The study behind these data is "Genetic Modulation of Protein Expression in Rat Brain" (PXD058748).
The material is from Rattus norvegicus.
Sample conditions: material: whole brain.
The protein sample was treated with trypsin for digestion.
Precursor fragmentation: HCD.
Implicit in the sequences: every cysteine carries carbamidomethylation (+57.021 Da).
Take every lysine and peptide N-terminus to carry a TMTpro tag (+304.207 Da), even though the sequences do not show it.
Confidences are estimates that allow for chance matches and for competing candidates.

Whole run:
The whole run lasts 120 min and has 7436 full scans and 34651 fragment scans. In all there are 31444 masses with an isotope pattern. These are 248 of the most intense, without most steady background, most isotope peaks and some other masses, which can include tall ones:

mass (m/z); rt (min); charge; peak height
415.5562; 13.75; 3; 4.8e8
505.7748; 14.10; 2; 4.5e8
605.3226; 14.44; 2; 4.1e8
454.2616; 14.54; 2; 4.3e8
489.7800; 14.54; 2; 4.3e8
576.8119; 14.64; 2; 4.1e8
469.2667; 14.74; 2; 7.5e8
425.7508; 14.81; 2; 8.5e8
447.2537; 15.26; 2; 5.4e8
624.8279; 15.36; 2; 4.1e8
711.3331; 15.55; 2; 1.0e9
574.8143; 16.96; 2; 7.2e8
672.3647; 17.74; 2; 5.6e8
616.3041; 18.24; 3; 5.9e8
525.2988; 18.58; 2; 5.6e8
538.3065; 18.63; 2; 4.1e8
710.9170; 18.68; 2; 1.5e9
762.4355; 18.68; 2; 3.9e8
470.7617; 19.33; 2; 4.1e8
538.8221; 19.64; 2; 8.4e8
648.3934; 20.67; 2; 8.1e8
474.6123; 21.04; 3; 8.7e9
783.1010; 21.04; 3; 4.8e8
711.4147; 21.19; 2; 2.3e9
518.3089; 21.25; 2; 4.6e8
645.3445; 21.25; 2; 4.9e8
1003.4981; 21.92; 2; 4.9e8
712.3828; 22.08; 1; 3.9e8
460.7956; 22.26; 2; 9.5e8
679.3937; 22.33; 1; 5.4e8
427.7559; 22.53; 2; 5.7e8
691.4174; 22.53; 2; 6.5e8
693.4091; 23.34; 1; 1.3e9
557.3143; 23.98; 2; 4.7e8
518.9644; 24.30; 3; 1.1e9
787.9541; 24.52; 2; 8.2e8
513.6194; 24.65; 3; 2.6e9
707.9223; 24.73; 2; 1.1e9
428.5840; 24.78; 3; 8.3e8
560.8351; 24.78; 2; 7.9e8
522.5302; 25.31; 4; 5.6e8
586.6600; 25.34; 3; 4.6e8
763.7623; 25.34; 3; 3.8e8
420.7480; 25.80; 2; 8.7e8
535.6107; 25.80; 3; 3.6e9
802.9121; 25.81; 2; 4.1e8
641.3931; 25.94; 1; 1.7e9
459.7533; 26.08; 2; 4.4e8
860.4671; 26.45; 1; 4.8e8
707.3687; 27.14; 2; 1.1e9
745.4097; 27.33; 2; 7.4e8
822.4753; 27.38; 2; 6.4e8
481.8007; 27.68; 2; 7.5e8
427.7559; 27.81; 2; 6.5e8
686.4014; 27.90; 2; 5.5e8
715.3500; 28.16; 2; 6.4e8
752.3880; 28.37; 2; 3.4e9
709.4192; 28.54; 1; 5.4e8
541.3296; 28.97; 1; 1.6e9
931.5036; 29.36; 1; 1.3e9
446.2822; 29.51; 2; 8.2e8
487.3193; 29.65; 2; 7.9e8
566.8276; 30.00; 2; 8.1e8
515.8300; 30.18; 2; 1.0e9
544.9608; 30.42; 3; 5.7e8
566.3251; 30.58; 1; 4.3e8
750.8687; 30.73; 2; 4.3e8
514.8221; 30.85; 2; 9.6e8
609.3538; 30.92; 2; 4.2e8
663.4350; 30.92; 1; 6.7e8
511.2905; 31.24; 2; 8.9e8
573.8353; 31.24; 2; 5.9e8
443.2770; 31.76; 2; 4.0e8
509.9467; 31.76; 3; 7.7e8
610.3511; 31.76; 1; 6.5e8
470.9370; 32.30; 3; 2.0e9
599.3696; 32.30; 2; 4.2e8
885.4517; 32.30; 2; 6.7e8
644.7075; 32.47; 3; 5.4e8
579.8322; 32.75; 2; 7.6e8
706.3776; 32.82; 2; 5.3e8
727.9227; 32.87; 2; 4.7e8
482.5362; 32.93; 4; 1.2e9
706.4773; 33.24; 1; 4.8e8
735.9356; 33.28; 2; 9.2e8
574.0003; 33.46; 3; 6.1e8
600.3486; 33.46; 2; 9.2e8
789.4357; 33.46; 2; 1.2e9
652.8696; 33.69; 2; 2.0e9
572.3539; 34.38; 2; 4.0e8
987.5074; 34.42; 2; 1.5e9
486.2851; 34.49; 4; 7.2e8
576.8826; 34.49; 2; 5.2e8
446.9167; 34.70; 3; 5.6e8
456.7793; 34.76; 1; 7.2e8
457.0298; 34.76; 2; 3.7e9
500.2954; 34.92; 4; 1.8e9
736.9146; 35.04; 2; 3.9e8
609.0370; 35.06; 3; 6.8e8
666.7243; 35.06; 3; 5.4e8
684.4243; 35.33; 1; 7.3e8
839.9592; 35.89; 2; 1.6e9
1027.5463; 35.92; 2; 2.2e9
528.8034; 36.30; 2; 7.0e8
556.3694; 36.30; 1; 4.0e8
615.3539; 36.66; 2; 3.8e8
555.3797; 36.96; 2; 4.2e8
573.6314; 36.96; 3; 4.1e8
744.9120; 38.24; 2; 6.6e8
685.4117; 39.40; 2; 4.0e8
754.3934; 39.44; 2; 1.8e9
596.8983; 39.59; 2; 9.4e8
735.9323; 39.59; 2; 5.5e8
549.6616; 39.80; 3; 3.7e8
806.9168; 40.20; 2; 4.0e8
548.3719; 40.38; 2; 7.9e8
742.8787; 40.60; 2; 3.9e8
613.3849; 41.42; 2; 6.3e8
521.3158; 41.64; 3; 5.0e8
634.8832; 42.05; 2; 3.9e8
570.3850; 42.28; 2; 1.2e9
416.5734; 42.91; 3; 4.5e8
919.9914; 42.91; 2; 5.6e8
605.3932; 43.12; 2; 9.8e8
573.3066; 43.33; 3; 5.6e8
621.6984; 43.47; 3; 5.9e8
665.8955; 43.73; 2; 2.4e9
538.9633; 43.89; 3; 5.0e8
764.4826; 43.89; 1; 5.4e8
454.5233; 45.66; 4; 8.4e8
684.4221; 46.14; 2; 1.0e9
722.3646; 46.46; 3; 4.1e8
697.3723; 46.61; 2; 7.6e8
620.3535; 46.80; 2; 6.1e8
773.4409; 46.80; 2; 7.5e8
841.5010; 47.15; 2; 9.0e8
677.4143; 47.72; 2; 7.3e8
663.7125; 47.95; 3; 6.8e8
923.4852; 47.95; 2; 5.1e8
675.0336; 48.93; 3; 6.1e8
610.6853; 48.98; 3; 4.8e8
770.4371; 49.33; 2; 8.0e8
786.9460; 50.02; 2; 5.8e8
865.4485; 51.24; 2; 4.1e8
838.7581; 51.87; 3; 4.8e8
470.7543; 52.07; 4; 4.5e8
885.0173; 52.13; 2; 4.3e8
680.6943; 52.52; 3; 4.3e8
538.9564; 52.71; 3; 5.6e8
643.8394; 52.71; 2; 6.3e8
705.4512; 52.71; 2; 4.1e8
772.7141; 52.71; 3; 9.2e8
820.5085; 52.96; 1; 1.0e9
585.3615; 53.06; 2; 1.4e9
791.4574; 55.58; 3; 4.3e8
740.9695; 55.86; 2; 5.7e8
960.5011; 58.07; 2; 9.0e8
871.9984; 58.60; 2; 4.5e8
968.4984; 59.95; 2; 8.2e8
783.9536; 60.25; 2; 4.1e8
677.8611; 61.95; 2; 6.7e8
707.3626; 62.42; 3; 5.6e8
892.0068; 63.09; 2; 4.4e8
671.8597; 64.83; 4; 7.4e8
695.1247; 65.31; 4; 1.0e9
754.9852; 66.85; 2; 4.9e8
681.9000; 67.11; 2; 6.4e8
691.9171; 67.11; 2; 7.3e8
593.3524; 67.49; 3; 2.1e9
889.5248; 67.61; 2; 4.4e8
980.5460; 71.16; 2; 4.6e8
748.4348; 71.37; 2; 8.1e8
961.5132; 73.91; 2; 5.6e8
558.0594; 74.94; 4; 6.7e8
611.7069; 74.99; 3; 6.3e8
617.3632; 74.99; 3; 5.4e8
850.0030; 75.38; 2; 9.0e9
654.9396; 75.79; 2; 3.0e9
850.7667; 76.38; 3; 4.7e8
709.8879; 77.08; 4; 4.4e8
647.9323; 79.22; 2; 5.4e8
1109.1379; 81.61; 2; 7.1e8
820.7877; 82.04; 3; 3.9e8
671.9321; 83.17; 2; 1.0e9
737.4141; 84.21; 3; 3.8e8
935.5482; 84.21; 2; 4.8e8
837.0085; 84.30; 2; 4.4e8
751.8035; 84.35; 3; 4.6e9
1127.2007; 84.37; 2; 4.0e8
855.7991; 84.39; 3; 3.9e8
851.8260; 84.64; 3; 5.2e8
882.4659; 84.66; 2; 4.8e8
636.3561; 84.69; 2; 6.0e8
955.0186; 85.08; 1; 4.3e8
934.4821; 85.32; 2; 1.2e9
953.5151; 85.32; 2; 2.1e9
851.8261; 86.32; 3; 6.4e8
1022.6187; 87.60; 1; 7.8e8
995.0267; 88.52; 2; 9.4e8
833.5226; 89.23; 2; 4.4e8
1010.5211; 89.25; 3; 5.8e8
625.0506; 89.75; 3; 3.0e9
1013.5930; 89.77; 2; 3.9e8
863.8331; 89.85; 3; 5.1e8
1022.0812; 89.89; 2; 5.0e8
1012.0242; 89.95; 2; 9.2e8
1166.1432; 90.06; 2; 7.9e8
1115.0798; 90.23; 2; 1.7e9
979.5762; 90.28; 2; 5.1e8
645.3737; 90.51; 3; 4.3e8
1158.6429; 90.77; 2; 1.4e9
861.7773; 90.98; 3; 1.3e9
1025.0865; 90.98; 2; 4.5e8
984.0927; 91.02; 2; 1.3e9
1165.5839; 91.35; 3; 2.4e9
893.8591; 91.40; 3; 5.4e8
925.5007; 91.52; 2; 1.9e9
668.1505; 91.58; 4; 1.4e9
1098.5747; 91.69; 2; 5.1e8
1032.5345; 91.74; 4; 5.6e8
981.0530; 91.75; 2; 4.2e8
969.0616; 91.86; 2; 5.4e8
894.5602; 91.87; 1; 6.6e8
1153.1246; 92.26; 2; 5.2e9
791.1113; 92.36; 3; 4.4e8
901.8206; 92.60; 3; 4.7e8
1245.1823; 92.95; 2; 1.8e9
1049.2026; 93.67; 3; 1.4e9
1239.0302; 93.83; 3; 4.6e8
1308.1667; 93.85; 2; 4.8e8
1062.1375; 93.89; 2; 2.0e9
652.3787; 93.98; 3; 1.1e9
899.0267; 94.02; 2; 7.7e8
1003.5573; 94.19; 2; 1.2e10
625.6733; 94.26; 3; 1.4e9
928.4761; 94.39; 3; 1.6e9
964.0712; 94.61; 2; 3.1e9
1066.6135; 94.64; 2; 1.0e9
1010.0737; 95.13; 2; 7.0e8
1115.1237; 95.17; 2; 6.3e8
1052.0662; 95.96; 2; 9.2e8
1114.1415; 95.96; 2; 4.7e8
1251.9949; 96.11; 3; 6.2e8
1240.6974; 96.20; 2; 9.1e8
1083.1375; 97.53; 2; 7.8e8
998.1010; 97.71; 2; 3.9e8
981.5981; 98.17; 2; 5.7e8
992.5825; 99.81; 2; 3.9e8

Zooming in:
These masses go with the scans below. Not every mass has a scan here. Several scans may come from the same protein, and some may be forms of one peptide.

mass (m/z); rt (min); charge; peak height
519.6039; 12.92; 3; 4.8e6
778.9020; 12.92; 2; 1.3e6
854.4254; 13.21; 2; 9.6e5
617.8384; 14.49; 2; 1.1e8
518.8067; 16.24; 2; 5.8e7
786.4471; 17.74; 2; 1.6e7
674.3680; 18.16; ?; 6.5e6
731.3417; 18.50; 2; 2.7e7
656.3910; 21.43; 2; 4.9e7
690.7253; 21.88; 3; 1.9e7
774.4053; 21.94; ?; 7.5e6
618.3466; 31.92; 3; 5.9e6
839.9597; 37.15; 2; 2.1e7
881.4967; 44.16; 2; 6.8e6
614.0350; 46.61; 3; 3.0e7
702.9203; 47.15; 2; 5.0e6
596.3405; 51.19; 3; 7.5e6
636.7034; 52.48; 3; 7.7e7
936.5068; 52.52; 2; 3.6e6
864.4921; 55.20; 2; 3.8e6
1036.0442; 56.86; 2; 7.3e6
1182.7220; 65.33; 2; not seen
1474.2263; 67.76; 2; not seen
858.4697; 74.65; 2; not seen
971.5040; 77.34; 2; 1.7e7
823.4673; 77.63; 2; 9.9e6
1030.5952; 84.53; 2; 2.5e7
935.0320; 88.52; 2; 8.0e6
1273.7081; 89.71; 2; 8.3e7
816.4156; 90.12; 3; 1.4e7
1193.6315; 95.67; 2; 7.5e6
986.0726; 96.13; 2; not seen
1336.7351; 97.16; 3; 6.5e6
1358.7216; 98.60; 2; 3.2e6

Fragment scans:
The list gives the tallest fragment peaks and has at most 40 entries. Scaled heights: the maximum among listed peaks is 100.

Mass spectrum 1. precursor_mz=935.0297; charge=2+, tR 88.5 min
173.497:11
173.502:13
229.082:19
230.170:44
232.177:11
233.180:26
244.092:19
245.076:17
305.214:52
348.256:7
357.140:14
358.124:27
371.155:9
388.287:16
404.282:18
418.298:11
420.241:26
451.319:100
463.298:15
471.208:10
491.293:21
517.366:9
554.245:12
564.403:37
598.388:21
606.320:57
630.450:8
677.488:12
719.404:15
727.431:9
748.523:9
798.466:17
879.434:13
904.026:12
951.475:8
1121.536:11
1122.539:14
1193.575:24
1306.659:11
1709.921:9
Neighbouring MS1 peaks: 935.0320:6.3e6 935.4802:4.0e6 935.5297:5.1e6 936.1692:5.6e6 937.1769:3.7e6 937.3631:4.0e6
Putative peptide: WDICAGNAILK (99%)
Source protein: Golgi-resident adenosine 3',5'-bisphosphate 3'-phosphatase (Bpnt2, D4AD37)
Assignments: whole tag 305.214; y1 451.319; a1 463.298; b1 491.293; y2 564.403; b2 606.320; y3 677.488; b3 719.404; y4 748.523; b4 879.434; b7 1121.536; b7+i 1122.539

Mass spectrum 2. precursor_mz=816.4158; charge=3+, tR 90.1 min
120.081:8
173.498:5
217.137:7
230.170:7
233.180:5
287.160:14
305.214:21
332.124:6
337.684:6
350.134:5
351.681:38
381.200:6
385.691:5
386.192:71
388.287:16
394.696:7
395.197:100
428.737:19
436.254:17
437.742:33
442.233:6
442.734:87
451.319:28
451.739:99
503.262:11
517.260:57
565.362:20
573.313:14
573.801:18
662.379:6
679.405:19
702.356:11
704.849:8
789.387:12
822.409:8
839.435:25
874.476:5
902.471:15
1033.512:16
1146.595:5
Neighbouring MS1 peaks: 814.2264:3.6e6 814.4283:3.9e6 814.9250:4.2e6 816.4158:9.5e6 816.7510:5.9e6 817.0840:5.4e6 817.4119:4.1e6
Putative peptide: MHESLMLFDSICNNK (99%)
Source protein: Guanine nucleotide-binding protein G(o) subunit alpha (Gnao1, P59215)
Assignments: immonium F 120.081; b2^2 287.160; whole tag 305.214; internal-FDS-H2O 332.124; internal-FDS 350.134; b3^2 351.681; b4-H2O^2 386.192; b4^2 395.197; b1 436.254; b5-H2O^2 442.734; y1 451.319; b5^2 451.739; b6^2 517.260; y2 565.362; b2 573.313; b7^2 573.801; y3-NH3 662.379; y3 679.405; b3 702.356; b9^2 704.849; b4 789.387; y4-NH3 822.409; y4 839.435; a5 874.476; b5 902.471; b6 1033.512; b7 1146.595

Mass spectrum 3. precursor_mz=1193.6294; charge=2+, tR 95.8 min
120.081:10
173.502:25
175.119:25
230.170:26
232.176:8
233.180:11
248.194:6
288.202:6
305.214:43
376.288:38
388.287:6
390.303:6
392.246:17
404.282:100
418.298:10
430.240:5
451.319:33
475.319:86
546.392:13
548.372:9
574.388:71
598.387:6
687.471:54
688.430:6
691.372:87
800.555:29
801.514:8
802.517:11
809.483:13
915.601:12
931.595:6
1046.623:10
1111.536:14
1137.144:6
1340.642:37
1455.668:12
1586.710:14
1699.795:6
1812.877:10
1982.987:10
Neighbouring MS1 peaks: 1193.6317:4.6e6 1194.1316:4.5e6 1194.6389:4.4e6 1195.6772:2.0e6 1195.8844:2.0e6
Putative peptide: VAVLLMDTQGTFDSQSTLR (99%)
Source protein: Atlastin-1 (Atl1, Q6PST4)
Assignments: immonium F 120.081; y1 175.119; y2 288.202; whole tag 305.214; a1 376.288; b1 404.282; b2 475.319; a3 546.392; b3 574.388; b4 687.471; y6 691.372; b5 800.555; b6 931.595; b7 1046.623; y10 1111.536; y12 1340.642; y13 1455.668; y14 1586.710; y15 1699.795; y16 1812.877; y18 1982.987

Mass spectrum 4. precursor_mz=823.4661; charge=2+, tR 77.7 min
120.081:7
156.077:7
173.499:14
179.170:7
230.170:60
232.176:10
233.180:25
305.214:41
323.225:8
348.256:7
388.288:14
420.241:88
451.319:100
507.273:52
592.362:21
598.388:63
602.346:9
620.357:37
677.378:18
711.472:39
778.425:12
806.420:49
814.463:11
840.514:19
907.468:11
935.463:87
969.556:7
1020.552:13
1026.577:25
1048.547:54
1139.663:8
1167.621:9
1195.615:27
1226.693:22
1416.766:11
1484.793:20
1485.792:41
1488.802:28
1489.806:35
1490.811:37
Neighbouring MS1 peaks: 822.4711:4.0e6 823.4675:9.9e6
Putative peptide: DSLGEELFK (99%)
Source protein: Guanylate cyclase soluble subunit alpha-1 (Gucy1a1, P19686)
Assignments: immonium F 120.081; whole tag 305.214; b1 420.241; y1 451.319; b2 507.273; a3 592.362; y2 598.388; b3-H2O 602.346; b3 620.357; b4 677.378; y3 711.472; a5 778.425; b5 806.420; p-H2O^2 814.463; y4 840.514; a6 907.468; b6 935.463; y5 969.556; a7 1020.552; y6 1026.577; b7 1048.547; y7 1139.663; a8 1167.621; b8 1195.615; y8 1226.693

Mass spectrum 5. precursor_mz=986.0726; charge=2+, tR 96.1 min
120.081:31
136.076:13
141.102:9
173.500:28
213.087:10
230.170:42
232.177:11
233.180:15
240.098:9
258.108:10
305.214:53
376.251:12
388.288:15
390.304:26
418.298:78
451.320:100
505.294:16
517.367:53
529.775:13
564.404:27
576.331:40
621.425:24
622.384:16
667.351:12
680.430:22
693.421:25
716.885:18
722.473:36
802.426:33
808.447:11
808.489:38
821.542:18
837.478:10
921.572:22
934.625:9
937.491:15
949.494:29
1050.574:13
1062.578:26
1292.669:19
Putative peptide: LVYQIIEDAGNK (99%)
Source protein: DNA-directed RNA polymerase III subunit RPC6 (Polr3f, A6K758)
Assignments: immonium Y 136.076; whole tag 305.214; a1 390.304; b1 418.298; y1 451.320; b2 517.367; y3 622.384; b3 680.430; y4 693.421; y5 808.447; b4 808.489; b5 921.572; y6 937.491; y7 1050.574

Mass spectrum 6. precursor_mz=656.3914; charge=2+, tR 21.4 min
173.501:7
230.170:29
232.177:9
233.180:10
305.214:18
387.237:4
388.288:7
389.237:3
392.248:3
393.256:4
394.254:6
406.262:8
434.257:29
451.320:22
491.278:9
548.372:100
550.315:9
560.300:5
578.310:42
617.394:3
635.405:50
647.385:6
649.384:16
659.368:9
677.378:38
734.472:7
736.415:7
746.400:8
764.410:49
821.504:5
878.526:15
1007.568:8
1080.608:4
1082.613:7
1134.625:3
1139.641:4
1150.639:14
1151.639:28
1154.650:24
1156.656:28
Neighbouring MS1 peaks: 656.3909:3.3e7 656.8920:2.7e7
Putative peptide: EGSVSPK (99%)
Source protein: Thioredoxin-related transmembrane protein 4 (Tmx4, G3V912)
Assignments: whole tag 305.214; a1 406.262; b1 434.257; y1 451.320; b2 491.278; y2 548.372; a3 550.315; b3-H2O 560.300; b3 578.310; y3-H2O 617.394; y3 635.405; p-H2O^2 647.385; a4 649.384; b4-H2O 659.368; b4 677.378; y4 734.472; a5 736.415; b5-H2O 746.400; b5 764.410; y5 821.504; y6 878.526

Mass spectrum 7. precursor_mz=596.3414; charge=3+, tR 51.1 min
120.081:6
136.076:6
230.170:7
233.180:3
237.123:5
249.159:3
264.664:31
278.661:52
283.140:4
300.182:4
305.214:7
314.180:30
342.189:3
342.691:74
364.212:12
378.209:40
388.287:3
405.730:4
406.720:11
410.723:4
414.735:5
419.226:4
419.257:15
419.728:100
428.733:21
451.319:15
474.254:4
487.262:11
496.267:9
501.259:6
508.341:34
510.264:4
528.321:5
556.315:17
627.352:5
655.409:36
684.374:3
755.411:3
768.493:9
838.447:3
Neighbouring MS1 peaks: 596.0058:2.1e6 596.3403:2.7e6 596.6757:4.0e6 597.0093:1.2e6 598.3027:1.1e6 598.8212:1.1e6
Putative peptide: GGHAGATYIFGK (99%)
Source protein: RCG20831, isoform CRA_a (rCG_20831, A6JEC0)
Assignments: immonium F 120.081; immonium Y 136.076; b3^2 278.661; whole tag 305.214; b4^2 314.180; b5^2 342.691; b6^2 378.209; b2 419.257; b7-H2O^2 419.728; b7^2 428.733; y1 451.319; b8-H2O^2 501.259; y2 508.341; b8^2 510.264; a3 528.321; b3 556.315; b4 627.352; y3 655.409; b5 684.374; b6 755.411; y4 768.493; b7-H2O 838.447

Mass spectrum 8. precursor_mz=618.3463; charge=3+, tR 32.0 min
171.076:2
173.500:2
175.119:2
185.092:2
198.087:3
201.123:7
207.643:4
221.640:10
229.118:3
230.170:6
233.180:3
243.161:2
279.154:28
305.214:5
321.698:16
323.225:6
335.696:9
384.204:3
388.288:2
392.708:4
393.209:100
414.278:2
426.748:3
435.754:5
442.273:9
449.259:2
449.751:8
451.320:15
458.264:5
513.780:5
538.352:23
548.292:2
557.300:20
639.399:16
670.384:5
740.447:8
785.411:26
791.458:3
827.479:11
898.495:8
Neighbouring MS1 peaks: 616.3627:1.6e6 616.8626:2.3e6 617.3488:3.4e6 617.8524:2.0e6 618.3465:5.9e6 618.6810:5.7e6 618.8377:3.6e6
Putative peptide: HDIDLQSTTSK (99%)
Source protein: Contactin-associated protein like 5-3 (Cntnap5c, Q0V8T4)
Assignments: internal-DI-CO 201.123; b1^2 221.640; internal-DI 229.118; b2^2 279.154; whole tag 305.214; b3^2 335.696; b4-H2O^2 384.204; b4^2 393.209; a1 414.278; b1 442.273; b5^2 449.751; y1 451.320; b6^2 513.780; y2 538.352; b7-H2O^2 548.292; b2 557.300; y3 639.399; b3 670.384; y4 740.447; b4 785.411; y5 827.479; b5 898.495

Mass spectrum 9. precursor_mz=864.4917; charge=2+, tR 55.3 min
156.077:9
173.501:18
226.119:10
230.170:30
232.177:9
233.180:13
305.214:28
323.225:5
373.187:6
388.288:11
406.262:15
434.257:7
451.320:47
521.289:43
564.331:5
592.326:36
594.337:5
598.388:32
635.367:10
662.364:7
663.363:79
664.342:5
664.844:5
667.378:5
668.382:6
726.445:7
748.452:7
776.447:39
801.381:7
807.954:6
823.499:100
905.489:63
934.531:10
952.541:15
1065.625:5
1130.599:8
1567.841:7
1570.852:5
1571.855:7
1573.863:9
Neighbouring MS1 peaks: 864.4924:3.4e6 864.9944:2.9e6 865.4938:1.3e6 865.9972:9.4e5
Putative peptide: TDAAIEPQFK (99%)
Source protein: Fatty acid 2-hydroxylase (Fa2h, Q2LAM0)
Assignments: internal-PQ 226.119; whole tag 305.214; internal-PQF 373.187; b1 406.262; y1 451.320; b2 521.289; a3 564.331; b3 592.326; y2 598.388; a4 635.367; b4 663.363; y3 726.445; a5 748.452; b5 776.447; y4 823.499; b6 905.489; y5-H2O 934.531; y5 952.541; y6 1065.625; b8 1130.599

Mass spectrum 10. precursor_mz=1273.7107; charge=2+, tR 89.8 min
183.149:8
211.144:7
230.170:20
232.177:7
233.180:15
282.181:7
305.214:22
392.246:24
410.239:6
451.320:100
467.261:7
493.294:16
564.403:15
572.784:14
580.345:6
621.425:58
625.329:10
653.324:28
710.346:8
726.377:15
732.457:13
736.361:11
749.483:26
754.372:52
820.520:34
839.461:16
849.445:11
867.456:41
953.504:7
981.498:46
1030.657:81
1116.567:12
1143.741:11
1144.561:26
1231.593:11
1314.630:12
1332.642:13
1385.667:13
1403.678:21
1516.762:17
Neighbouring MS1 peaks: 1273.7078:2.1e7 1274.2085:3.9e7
Putative peptide: STCTINYSTALPLAQGIK (99%)
Source protein: Alpha-aminoadipic semialdehyde dehydrogenase (Aldh7a1, Q64057)
Assignments: internal-LP-CO 183.149; internal-LP 211.144; internal-ALP 282.181; whole tag 305.214; b1 392.246; internal-PLAQ 410.239; y1 451.320; internal-PLAQG 467.261; b2 493.294; y2 564.403; internal-PLAQGI 580.345; y3 621.425; a3 625.329; b3 653.324; a4 726.377; y4-NH3 732.457; b4-H2O 736.361; y4 749.483; b4 754.372; y5 820.520; a5 839.461; b5-H2O 849.445; b5 867.456; a6 953.504; b6 981.498; y7 1030.657; a7 1116.567; y8 1143.741; b7 1144.561; b8 1231.593; b9-H2O 1314.630; b9 1332.642; b10-H2O 1385.667; b10 1403.678; b11 1516.762

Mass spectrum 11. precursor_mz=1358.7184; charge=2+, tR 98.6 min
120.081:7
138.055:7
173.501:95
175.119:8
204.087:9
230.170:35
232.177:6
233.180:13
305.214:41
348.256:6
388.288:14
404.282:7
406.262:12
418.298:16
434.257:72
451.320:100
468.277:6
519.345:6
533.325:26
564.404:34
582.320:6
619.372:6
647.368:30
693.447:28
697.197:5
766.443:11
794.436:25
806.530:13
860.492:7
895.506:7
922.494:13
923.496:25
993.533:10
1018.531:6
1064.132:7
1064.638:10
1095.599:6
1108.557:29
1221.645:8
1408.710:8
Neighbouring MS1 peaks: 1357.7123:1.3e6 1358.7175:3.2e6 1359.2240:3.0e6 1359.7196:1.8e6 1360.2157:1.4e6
Putative peptide: EVNFQADLADLTCEIEIK (99%)
Source protein: Kinesin-like protein KIF21B (Kif21b, F1M5N7)
Assignments: immonium F 120.081; whole tag 305.214; a1 406.262; b1 434.257; y1 451.320; b2 533.325; y2 564.404; a3 619.372; b3 647.368; y3 693.447; a4 766.443; b4 794.436; y4 806.530; b5 922.494; b6 993.533; y6 1095.599; b7 1108.557; b8 1221.645

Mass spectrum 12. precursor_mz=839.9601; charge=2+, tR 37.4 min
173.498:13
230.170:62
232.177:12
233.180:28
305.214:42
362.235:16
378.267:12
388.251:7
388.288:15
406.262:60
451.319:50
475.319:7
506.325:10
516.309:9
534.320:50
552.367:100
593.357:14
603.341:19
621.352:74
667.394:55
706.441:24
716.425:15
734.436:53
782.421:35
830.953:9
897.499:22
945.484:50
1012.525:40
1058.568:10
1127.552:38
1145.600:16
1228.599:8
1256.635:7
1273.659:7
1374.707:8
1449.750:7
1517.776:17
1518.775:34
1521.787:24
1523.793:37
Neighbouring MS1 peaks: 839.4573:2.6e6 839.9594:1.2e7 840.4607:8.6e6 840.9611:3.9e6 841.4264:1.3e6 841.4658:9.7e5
Putative peptide: TQSIYDDTK (99%)
Source protein: Amino acid transporter (Slc1a2, Q8K5B5)
Assignments: whole tag 305.214; a1 378.267; b1 406.262; y1 451.319; a2 506.325; b2-H2O 516.309; b2 534.320; y2 552.367; a3 593.357; b3-H2O 603.341; b3 621.352; y3 667.394; a4 706.441; b4-H2O 716.425; b4 734.436; y4 782.421; p-H2O^2 830.953; b5 897.499; y5 945.484; b6 1012.525; y6 1058.568; b7 1127.552; y7 1145.600; b8 1228.599; y8-NH3 1256.635; y8 1273.659

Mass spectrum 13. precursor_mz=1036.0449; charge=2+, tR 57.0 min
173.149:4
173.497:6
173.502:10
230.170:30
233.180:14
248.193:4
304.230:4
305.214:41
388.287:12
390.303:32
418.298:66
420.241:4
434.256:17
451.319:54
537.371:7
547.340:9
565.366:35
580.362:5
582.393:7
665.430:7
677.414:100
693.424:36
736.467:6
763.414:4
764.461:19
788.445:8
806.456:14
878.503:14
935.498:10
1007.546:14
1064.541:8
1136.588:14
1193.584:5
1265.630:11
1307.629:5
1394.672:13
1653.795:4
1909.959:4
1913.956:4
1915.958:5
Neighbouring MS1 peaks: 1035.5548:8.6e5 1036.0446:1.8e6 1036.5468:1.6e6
Putative peptide: LFQANEEEEPEK (99%)
Source protein: Neuron navigator 1 (Nav1, D4A5I4)
Assignments: whole tag 305.214; a1 390.303; b1 418.298; y1 451.319; a2 537.371; b2 565.366; y2 580.362; a3 665.430; y3 677.414; b3 693.424; a4 736.467; b4 764.461; y4-H2O 788.445; y4 806.456; b5 878.503; y5 935.498; b6 1007.546; y6 1064.541; b7 1136.588; y7 1193.584; b8 1265.630; y8 1307.629; b9 1394.672; y11 1653.795

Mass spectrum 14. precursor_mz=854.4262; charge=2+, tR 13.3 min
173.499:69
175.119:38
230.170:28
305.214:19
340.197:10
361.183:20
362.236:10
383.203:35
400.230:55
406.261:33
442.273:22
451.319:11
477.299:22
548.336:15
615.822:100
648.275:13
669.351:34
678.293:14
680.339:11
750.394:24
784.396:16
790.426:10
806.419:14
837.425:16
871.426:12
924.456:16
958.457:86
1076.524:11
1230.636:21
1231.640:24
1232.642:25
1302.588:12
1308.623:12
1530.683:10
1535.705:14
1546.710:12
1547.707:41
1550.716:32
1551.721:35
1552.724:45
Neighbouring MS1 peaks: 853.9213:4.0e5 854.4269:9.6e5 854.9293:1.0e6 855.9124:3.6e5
Putative peptide: TAASDSSPTGEPQR (99%)
Source protein: Vacuolar fusion protein MON1 homolog (Mon1b, A0A8I6G3S1)
Assignments: y1 175.119; whole tag 305.214; y3-NH3 383.203; y3 400.230; b1 406.261; b2 477.299; b3 548.336; b5 750.394; y7 784.396; b6 837.425; y8 871.426; b7 924.456; y9 958.457; y13 1302.588; b11 1308.623

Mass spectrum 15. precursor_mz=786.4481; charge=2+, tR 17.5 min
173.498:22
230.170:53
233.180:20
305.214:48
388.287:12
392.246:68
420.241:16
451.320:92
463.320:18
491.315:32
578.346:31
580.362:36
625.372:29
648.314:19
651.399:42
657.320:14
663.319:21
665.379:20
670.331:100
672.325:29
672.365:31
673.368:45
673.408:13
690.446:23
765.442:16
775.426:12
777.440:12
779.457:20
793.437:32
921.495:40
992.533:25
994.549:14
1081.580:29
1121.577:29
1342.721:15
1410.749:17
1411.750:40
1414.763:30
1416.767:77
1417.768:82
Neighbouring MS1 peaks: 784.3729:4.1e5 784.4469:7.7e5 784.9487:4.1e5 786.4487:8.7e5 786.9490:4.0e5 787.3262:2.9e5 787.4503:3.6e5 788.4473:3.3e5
Putative peptide: SVSSQQAEK (99%)
Source protein: Protein piccolo (Pclo, Q9JKS6)
Assignments: whole tag 305.214; b1 392.246; y1 451.320; a2 463.320; b2 491.315; b3 578.346; y2 580.362; y3 651.399; b4 665.379; a5 765.442; b5-H2O 775.426; p-H2O^2 777.440; y4 779.457; b5 793.437; b6 921.495; b7 992.533; y6 994.549; y7 1081.580; b8 1121.577

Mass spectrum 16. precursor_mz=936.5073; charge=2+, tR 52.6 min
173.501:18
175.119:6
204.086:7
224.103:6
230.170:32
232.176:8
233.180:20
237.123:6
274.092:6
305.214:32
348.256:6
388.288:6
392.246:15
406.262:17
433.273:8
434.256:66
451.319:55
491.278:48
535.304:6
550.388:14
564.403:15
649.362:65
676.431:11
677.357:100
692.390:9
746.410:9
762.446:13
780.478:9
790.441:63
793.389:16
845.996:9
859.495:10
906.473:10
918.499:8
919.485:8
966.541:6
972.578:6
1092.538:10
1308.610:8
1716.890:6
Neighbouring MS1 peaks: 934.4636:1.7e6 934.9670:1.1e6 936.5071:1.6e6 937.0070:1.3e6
Putative peptide: TEEEIADTDLK (99%)
Source protein: Cyclin-D-binding Myb-like transcription factor 1 (Dmtf1, Q66HG1)
Assignments: whole tag 305.214; b1 406.262; y1 451.319; b2 535.304; y2 564.403; y4 780.478; b4 793.389; b5 906.473; y6 966.541; b7 1092.538; b9 1308.610

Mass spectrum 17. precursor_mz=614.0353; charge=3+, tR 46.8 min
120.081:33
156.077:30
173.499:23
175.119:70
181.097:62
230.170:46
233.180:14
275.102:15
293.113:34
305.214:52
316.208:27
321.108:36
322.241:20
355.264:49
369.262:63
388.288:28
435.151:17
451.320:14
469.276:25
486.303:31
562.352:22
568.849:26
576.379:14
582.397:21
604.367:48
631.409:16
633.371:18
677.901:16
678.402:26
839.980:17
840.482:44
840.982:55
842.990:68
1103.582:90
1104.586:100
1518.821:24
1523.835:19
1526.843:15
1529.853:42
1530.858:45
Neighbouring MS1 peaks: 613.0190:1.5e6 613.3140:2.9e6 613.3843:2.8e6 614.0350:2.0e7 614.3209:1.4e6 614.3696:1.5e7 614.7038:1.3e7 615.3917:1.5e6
Putative peptide: KPSSQAFPTIR (99%)
Source protein: Protein piccolo (Pclo, Q9JKS6)
Assignments: immonium F 120.081; y1 175.119; whole tag 305.214; b1^2 369.262; y4-NH3 469.276; y4 486.303; b5^2 568.849; b6^2 604.367; y5 633.371; b7^2 677.901; y10 1103.582; y10+i 1104.586

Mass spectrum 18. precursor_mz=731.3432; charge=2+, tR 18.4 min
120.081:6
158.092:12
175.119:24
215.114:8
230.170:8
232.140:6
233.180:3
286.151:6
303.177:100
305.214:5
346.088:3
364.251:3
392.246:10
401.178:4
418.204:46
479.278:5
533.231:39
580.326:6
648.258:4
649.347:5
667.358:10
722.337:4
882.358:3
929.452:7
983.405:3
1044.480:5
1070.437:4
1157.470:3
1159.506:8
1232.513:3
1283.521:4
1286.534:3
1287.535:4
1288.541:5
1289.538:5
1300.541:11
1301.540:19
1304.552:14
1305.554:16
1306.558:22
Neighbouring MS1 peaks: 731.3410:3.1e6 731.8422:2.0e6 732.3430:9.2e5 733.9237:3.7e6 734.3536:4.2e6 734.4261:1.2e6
Putative peptide: SSTSFDDDAGR (99%)
Source protein: Protein piccolo (Pclo, Q9JKS6)
Assignments: immonium F 120.081; y1-NH3 158.092; y1 175.119; y2-NH3 215.114; y2 232.140; y3-NH3 286.151; y3 303.177; whole tag 305.214; internal-DDD 346.088; a1 364.251; b1 392.246; y4-NH3 401.178; y4 418.204; b2 479.278; y5 533.231; b3 580.326; y6 648.258; b4-H2O 649.347; b4 667.358; p-H2O^2 722.337; y8 882.358; b6 929.452; y9 983.405; b7 1044.480; y10 1070.437; b8 1159.506

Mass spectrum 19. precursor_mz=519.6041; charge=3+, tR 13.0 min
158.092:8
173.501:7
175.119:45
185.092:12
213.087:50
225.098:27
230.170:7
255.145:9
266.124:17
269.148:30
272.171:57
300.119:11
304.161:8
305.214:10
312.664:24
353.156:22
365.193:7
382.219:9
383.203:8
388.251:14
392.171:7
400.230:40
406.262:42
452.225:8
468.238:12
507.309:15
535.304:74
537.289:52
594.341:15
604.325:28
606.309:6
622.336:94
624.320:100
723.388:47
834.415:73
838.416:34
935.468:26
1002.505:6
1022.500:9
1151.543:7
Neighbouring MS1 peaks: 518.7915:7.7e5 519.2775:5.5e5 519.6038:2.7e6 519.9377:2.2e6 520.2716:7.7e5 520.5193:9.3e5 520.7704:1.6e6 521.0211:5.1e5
Putative peptide: TESPDVSHQPR (99%)
Source protein: Family with sequence similarity 114, member A2 (Fam114a2, A0ABK0LAK6)
Assignments: y1-NH3 158.092; y1 175.119; internal-SP 185.092; internal-PD 213.087; internal-SH 225.098; y2-NH3 255.145; internal-HQ 266.124; y4^2 269.148; y2 272.171; internal-SPD 300.119; whole tag 305.214; y5^2 312.664; internal-SHQ 353.156; y3-H2O 382.219; y3-NH3 383.203; y3 400.230; b1 406.262; internal-VSHQ 452.225; y8^2 468.238; a2 507.309; b2 535.304; y4 537.289; a3 594.341; b3-H2O 604.325; y5-H2O 606.309; b3 622.336; y5 624.320; y6 723.388; b5 834.415; y7 838.416; y8 935.468; b7-H2O 1002.505; y9 1022.500; y10 1151.543

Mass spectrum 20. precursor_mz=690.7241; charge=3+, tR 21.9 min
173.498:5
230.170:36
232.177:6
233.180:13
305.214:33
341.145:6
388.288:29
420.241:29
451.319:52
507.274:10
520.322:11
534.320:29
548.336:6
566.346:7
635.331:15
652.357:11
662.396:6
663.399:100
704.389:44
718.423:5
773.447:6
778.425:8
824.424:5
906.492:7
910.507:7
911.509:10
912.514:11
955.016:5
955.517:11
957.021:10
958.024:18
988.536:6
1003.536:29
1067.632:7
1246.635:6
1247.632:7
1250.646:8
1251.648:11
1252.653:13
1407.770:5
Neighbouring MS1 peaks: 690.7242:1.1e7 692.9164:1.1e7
Putative peptide: DSQKPQDPDK (99%)
Source protein: Cap-specific mRNA (nucleoside-2'-O-)-methyltransferase 1 (Cmtr1, Q5U2Z5)
Assignments: whole tag 305.214; internal-PQD 341.145; b1 420.241; y1 451.319; b2 507.274; b4^2 534.320; y2-H2O 548.336; y2 566.346; b3 635.331; y3 663.399; b7^2 704.389; y7^2 718.423; y8-H2O^2 773.447; y4 778.425; y5 906.492; y6 1003.536; b4 1067.632; b7 1407.770

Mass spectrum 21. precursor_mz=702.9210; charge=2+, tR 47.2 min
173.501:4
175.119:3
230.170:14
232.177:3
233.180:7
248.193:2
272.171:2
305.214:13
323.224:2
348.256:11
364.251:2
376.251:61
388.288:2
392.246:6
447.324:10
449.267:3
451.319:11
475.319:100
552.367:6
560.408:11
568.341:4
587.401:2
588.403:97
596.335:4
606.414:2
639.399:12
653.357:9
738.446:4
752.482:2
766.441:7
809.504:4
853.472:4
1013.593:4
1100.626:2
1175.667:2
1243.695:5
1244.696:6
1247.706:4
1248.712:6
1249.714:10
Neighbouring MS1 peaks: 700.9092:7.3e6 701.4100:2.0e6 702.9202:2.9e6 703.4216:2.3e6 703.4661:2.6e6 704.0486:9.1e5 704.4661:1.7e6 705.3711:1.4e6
Putative peptide: SGFGISTK (99%)
Source protein: Fatty acid 2-hydroxylase (Fa2h, Q2LAM0)
Assignments: whole tag 305.214; a1 364.251; b1 392.246; b2 449.267; y1 451.319; y2 552.367; a3 568.341; b3 596.335; y3 639.399; b4 653.357; a5 738.446; y4 752.482; b5 766.441; y5 809.504; b6 853.472; y7 1013.593

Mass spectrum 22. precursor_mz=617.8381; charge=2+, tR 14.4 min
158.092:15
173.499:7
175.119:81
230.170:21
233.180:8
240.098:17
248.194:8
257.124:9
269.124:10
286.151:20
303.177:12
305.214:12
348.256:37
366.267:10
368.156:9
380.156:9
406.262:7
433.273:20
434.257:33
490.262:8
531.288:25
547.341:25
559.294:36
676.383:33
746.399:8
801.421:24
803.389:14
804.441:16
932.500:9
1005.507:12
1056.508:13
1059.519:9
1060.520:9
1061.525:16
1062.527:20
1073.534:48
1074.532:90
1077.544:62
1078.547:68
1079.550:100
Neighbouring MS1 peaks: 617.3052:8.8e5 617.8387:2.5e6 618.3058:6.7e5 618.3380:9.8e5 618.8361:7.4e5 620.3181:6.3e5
Putative peptide: ELEQQQR (98%)
Source protein: Protein piccolo (Pclo, Q9JKS6)
Assignments: y1-NH3 158.092; y1 175.119; y2-NH3 286.151; y2 303.177; whole tag 305.214; a1 406.262; b1 434.257; b2 547.341; y4 559.294; b3 676.383; y6 801.421; b4 804.441; b5 932.500

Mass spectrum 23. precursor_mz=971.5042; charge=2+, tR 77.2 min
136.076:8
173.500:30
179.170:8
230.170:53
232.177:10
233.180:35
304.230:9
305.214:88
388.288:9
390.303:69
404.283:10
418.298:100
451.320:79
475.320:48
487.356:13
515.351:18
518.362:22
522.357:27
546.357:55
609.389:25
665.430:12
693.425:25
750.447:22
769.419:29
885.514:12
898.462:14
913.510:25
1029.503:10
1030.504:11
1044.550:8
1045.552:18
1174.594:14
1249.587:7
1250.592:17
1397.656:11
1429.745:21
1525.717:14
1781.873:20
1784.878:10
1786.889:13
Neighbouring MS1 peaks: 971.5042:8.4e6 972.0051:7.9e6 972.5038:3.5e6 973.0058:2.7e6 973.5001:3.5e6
Putative peptide: IGAFGYMECSAK (99%)
Source protein: Transforming protein RhoA (Rhoa, P61589)
Assignments: immonium Y 136.076; whole tag 305.214; a1 390.303; b1 418.298; y1 451.320; b2 475.320; a3 518.362; y2 522.357; b3 546.357; y3 609.389; a4 665.430; b4 693.425; b5 750.447; y4 769.419; a6 885.514; y5 898.462; b6 913.510; y6 1029.503; y6+i 1030.504; b7 1044.550; y8 1249.587

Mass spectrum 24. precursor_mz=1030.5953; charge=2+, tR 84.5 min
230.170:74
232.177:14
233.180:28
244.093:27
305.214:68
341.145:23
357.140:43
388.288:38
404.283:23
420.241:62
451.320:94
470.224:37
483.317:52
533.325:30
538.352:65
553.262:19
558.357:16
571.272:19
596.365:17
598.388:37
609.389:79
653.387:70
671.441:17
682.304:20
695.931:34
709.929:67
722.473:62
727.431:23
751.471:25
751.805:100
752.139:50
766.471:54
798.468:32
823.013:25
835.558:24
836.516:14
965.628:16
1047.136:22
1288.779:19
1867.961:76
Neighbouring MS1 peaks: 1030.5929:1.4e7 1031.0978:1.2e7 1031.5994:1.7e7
Putative peptide: VESLSYQLSGLQK (90%)
Source protein: Lamin B2 (Lmnb2, D3ZLC1)
Assignments: whole tag 305.214; b1 404.283; y1 451.320; b2 533.325; y5 836.516

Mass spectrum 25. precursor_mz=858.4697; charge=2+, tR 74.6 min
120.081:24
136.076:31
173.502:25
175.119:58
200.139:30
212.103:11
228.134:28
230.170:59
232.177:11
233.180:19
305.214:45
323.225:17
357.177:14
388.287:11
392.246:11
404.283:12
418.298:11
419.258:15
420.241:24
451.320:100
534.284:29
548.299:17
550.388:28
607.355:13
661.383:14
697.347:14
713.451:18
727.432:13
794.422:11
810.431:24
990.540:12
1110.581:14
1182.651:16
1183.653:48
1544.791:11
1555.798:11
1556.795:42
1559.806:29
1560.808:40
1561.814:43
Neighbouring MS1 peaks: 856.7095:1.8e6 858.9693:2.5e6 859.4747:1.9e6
Putative peptide: NDYLIGEVYVAR (99%)
Source protein: E3 ubiquitin-protein ligase listerin (Ltn1, F1M9Q3)
Assignments: immonium Y 136.076; y1 175.119; whole tag 305.214; b1 419.258; b2 534.284; y5 607.355; b3 697.347; b4 810.431; y10 1182.651

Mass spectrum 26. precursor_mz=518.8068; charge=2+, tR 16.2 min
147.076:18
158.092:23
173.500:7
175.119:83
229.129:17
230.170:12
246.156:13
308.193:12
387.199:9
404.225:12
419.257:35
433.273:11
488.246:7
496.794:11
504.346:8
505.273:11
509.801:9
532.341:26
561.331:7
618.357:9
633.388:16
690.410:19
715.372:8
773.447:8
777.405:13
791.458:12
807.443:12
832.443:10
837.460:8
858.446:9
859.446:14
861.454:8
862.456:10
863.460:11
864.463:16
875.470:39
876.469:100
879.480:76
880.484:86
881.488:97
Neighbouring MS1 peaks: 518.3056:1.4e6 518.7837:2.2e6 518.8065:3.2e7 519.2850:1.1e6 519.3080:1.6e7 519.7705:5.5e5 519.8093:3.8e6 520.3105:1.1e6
Putative peptide: NLTGTAR (99%)
Source protein: non-specific serine/threonine protein kinase (Csnk1a1, A0ABK0LL64) (or a close relative)
Assignments: y1-NH3 158.092; y1 175.119; y2-NH3 229.129; y2 246.156; y4-NH3 387.199; y4 404.225; b1 419.257; y5-NH3 488.246; a2 504.346; y5 505.273; p-H2O^2 509.801; b2 532.341; y6 618.357; b3 633.388; b4 690.410; b5-H2O 773.447; b5 791.458

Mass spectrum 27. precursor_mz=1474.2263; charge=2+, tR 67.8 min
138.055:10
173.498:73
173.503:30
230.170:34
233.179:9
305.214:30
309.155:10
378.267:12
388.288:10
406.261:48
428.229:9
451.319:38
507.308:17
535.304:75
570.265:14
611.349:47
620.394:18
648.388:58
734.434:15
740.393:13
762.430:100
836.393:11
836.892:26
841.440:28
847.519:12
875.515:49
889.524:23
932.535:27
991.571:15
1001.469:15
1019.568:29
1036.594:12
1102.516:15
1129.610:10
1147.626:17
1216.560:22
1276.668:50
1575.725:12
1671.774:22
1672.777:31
Putative peptide: TELNLGSQEPPNFNTCTECK (99%)
Source protein: Protein piccolo (Pclo, Q9JKS6)
Assignments: whole tag 305.214; internal-PPN 309.155; a1 378.267; b1 406.261; y1 451.319; a2 507.308; b2 535.304; internal-PPNFN 570.265; y2 611.349; a3 620.394; b3 648.388; a4 734.434; y3 740.393; b4 762.430; y11^2 836.393; y4 841.440; a5 847.519; b5 875.515; b6 932.535; a7 991.571; y5 1001.469; b7 1019.568; y6 1102.516; b8-H2O 1129.610; b8 1147.626; y7 1216.560; b9 1276.668; y11 1671.774; y11+i 1672.777

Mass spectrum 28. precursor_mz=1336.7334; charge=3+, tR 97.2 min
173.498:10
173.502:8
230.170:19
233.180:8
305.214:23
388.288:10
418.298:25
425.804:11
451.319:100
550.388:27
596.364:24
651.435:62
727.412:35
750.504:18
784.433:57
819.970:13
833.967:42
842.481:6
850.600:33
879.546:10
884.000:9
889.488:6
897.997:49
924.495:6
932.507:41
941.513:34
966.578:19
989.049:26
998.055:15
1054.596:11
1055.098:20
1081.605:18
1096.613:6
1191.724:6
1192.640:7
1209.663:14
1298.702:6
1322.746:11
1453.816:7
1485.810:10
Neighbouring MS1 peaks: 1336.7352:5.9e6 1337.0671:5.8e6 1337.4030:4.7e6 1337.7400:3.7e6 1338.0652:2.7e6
Putative peptide: LKPEDFDNVQSLLTNSIYLQDSEVTVK (99%)
Source protein: Metallophosphoesterase MPPED2 (Mpped2, B1WBP0)
Assignments: whole tag 305.214; b1 418.298; b2^2 425.804; y1 451.319; y2 550.388; b5^2 596.364; y3 651.435; b7^2 727.412; y4 750.504; b8^2 784.433; b9^2 833.967; b2 850.600; y5 879.546; b10-NH3^2 889.488; b10^2 897.997; b11-H2O^2 932.507; b11^2 941.513; y6 966.578; b12-H2O^2 989.049; b12^2 998.055; b13^2 1054.596; y16-H2O^2 1055.098; y7 1081.605; b14-NH3^2 1096.613; b5 1191.724; y8-NH3 1192.640; y8 1209.663; y9 1322.746; b7 1453.816; y10 1485.810

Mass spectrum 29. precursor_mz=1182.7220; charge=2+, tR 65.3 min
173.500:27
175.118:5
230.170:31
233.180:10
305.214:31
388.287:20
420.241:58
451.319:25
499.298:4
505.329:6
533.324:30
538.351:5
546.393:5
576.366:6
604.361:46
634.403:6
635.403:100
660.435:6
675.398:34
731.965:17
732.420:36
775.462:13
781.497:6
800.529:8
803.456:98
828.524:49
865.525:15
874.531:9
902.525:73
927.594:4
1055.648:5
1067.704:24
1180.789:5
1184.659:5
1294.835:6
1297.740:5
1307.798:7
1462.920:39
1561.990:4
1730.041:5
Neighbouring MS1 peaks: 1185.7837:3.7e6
Putative peptide: DLAAGAVPANLKPSK (99%)
Source protein: Microtubule-associated protein 1A (Map1a, P34926)
Assignments: whole tag 305.214; b1 420.241; y1 451.319; a2 505.329; b2 533.324; y2 538.351; internal-LK 546.393; a3 576.366; b3 604.361; y3 635.403; internal-NLK 660.435; b4 675.398; y8^2 731.965; b5 732.420; a6 775.462; y9^2 781.497; b6 803.456; internal-PANLK 828.524; b12^2 865.525; a7 874.531; b7 902.525; y4 1067.704; y5 1180.789; b10 1184.659; y6 1294.835; b11 1297.740; y8 1462.920; y9 1561.990; b12 1730.041

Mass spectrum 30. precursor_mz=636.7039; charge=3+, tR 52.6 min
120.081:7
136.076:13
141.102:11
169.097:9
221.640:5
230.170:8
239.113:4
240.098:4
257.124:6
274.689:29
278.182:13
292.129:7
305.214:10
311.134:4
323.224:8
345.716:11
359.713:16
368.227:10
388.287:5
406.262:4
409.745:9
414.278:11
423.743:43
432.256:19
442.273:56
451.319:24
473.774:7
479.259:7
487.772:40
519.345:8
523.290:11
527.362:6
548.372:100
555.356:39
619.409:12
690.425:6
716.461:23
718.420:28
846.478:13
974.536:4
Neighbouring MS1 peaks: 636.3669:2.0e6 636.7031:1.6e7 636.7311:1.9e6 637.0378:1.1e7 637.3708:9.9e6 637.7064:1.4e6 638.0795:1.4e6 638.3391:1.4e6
Putative peptide: HLYQQAFPAPK (99%)
Source protein: Atlastin-1 (Atl1, Q6PST4)
Assignments: immonium F 120.081; immonium Y 136.076; internal-PA-CO 141.102; internal-PA 169.097; b1^2 221.640; internal-QQ 257.124; y2^2 274.689; b2^2 278.182; internal-YQ 292.129; whole tag 305.214; b3^2 359.713; a1 414.278; b4^2 423.743; b1 442.273; y1 451.319; b5-NH3^2 479.259; b5^2 487.772; b6^2 523.290; a2 527.362; y2 548.372; b2 555.356; y3 619.409; a3 690.425; y4 716.461; b3 718.420; b4 846.478; b5 974.536

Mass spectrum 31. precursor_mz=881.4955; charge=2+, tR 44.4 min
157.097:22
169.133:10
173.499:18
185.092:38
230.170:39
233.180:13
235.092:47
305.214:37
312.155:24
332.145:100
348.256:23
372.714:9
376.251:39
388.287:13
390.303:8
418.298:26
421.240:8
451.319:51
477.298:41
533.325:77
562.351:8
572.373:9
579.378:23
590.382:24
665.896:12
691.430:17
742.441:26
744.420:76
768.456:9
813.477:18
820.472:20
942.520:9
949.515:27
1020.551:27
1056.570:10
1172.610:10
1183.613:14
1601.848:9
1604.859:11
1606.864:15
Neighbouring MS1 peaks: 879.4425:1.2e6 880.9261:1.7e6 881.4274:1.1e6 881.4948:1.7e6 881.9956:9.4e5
Putative peptide: ATITEEAYQK (99%)
Source protein: 3',5'-cyclic-AMP phosphodiesterase 4D (Pde4d, P14270)
Assignments: whole tag 305.214; a1 348.256; b1 376.251; y1 451.319; b2 477.298; y2-NH3 562.351; b3-H2O 572.373; y2 579.378; b3 590.382; b4 691.430; y3 742.441; y4 813.477; b5 820.472; y5 942.520; b6 949.515; b7 1020.551; y7 1172.610; b8 1183.613

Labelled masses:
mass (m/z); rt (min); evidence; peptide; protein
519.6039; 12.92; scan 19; TESPDVSHQPR; Fam114a2
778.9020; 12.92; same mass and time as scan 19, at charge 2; TESPDVSHQPR; Fam114a2
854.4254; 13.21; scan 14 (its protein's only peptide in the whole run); TAASDSSPTGEPQR; Mon1b (rests on one peptide)
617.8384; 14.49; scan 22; ELEQQQR; Pclo
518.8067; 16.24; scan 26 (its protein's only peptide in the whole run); NLTGTAR; Csnk1a1 (or a close relative) (rests on one peptide)
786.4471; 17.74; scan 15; SVSSQQAEK; Pclo
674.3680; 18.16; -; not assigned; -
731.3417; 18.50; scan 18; SSTSFDDDAGR; Pclo
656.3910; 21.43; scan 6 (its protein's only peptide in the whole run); EGSVSPK; Tmx4 (rests on one peptide)
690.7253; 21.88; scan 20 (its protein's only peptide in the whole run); DSQKPQDPDK; Cmtr1 (rests on one peptide)
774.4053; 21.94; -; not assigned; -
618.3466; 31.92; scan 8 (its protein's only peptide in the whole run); HDIDLQSTTSK; Cntnap5c (rests on one peptide)
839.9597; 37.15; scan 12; TQSIYDDTK; Slc1a2
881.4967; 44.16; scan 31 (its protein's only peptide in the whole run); ATITEEAYQK; Pde4d (rests on one peptide)
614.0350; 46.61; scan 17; KPSSQAFPTIR; Pclo
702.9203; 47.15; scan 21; SGFGISTK; Fa2h
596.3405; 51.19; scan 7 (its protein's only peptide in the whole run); GGHAGATYIFGK; RCG20831, isoform CRA_a (A6JEC0) (rests on one peptide)
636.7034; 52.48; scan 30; HLYQQAFPAPK; Atl1
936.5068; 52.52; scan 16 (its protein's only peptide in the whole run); TEEEIADTDLK; Dmtf1 (rests on one peptide)
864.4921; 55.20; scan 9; TDAAIEPQFK; Fa2h
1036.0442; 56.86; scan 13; LFQANEEEEPEK; Nav1
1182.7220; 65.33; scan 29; DLAAGAVPANLKPSK; Map1a
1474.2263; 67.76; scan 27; TELNLGSQEPPNFNTCTECK; Pclo
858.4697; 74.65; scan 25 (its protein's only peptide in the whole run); NDYLIGEVYVAR; Ltn1 (rests on one peptide)
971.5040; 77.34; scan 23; IGAFGYMECSAK; Rhoa
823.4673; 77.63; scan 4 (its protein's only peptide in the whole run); DSLGEELFK; Gucy1a1 (rests on one peptide)
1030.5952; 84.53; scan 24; VESLSYQLSGLQK; Lmnb2
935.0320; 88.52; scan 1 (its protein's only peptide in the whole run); WDICAGNAILK; Bpnt2 (rests on one peptide)
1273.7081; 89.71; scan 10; STCTINYSTALPLAQGIK; Aldh7a1
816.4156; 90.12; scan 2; MHESLMLFDSICNNK; Gnao1
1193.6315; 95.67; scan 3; VAVLLMDTQGTFDSQSTLR; Atl1
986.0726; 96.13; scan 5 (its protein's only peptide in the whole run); LVYQIIEDAGNK; Polr3f (rests on one peptide)
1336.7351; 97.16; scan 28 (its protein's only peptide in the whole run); LKPEDFDNVQSLLTNSIYLQDSEVTVK; Mpped2 (rests on one peptide)
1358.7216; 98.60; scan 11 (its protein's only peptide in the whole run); EVNFQADLADLTCEIEIK; Kif21b (rests on one peptide)

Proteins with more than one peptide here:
- Scans 3 and 30: 2 peptides of Atlastin-1 (Atl1, Q6PST4). These scans cover residues 140-158 and 536-546 of its 558 residues.
- Scans 9 and 21: 2 peptides of Fatty acid 2-hydroxylase (Fa2h, Q2LAM0). These scans cover residues 106-115 and 346-353 of its 372 residues.
- Scans 15, 17, 18, 22 and 27: 5 peptides of Protein piccolo (Pclo, Q9JKS6). These scans cover residues 234-242, 1015-1034, 1562-1572, 1741-1747 and 2782-2792 of its 5085 residues.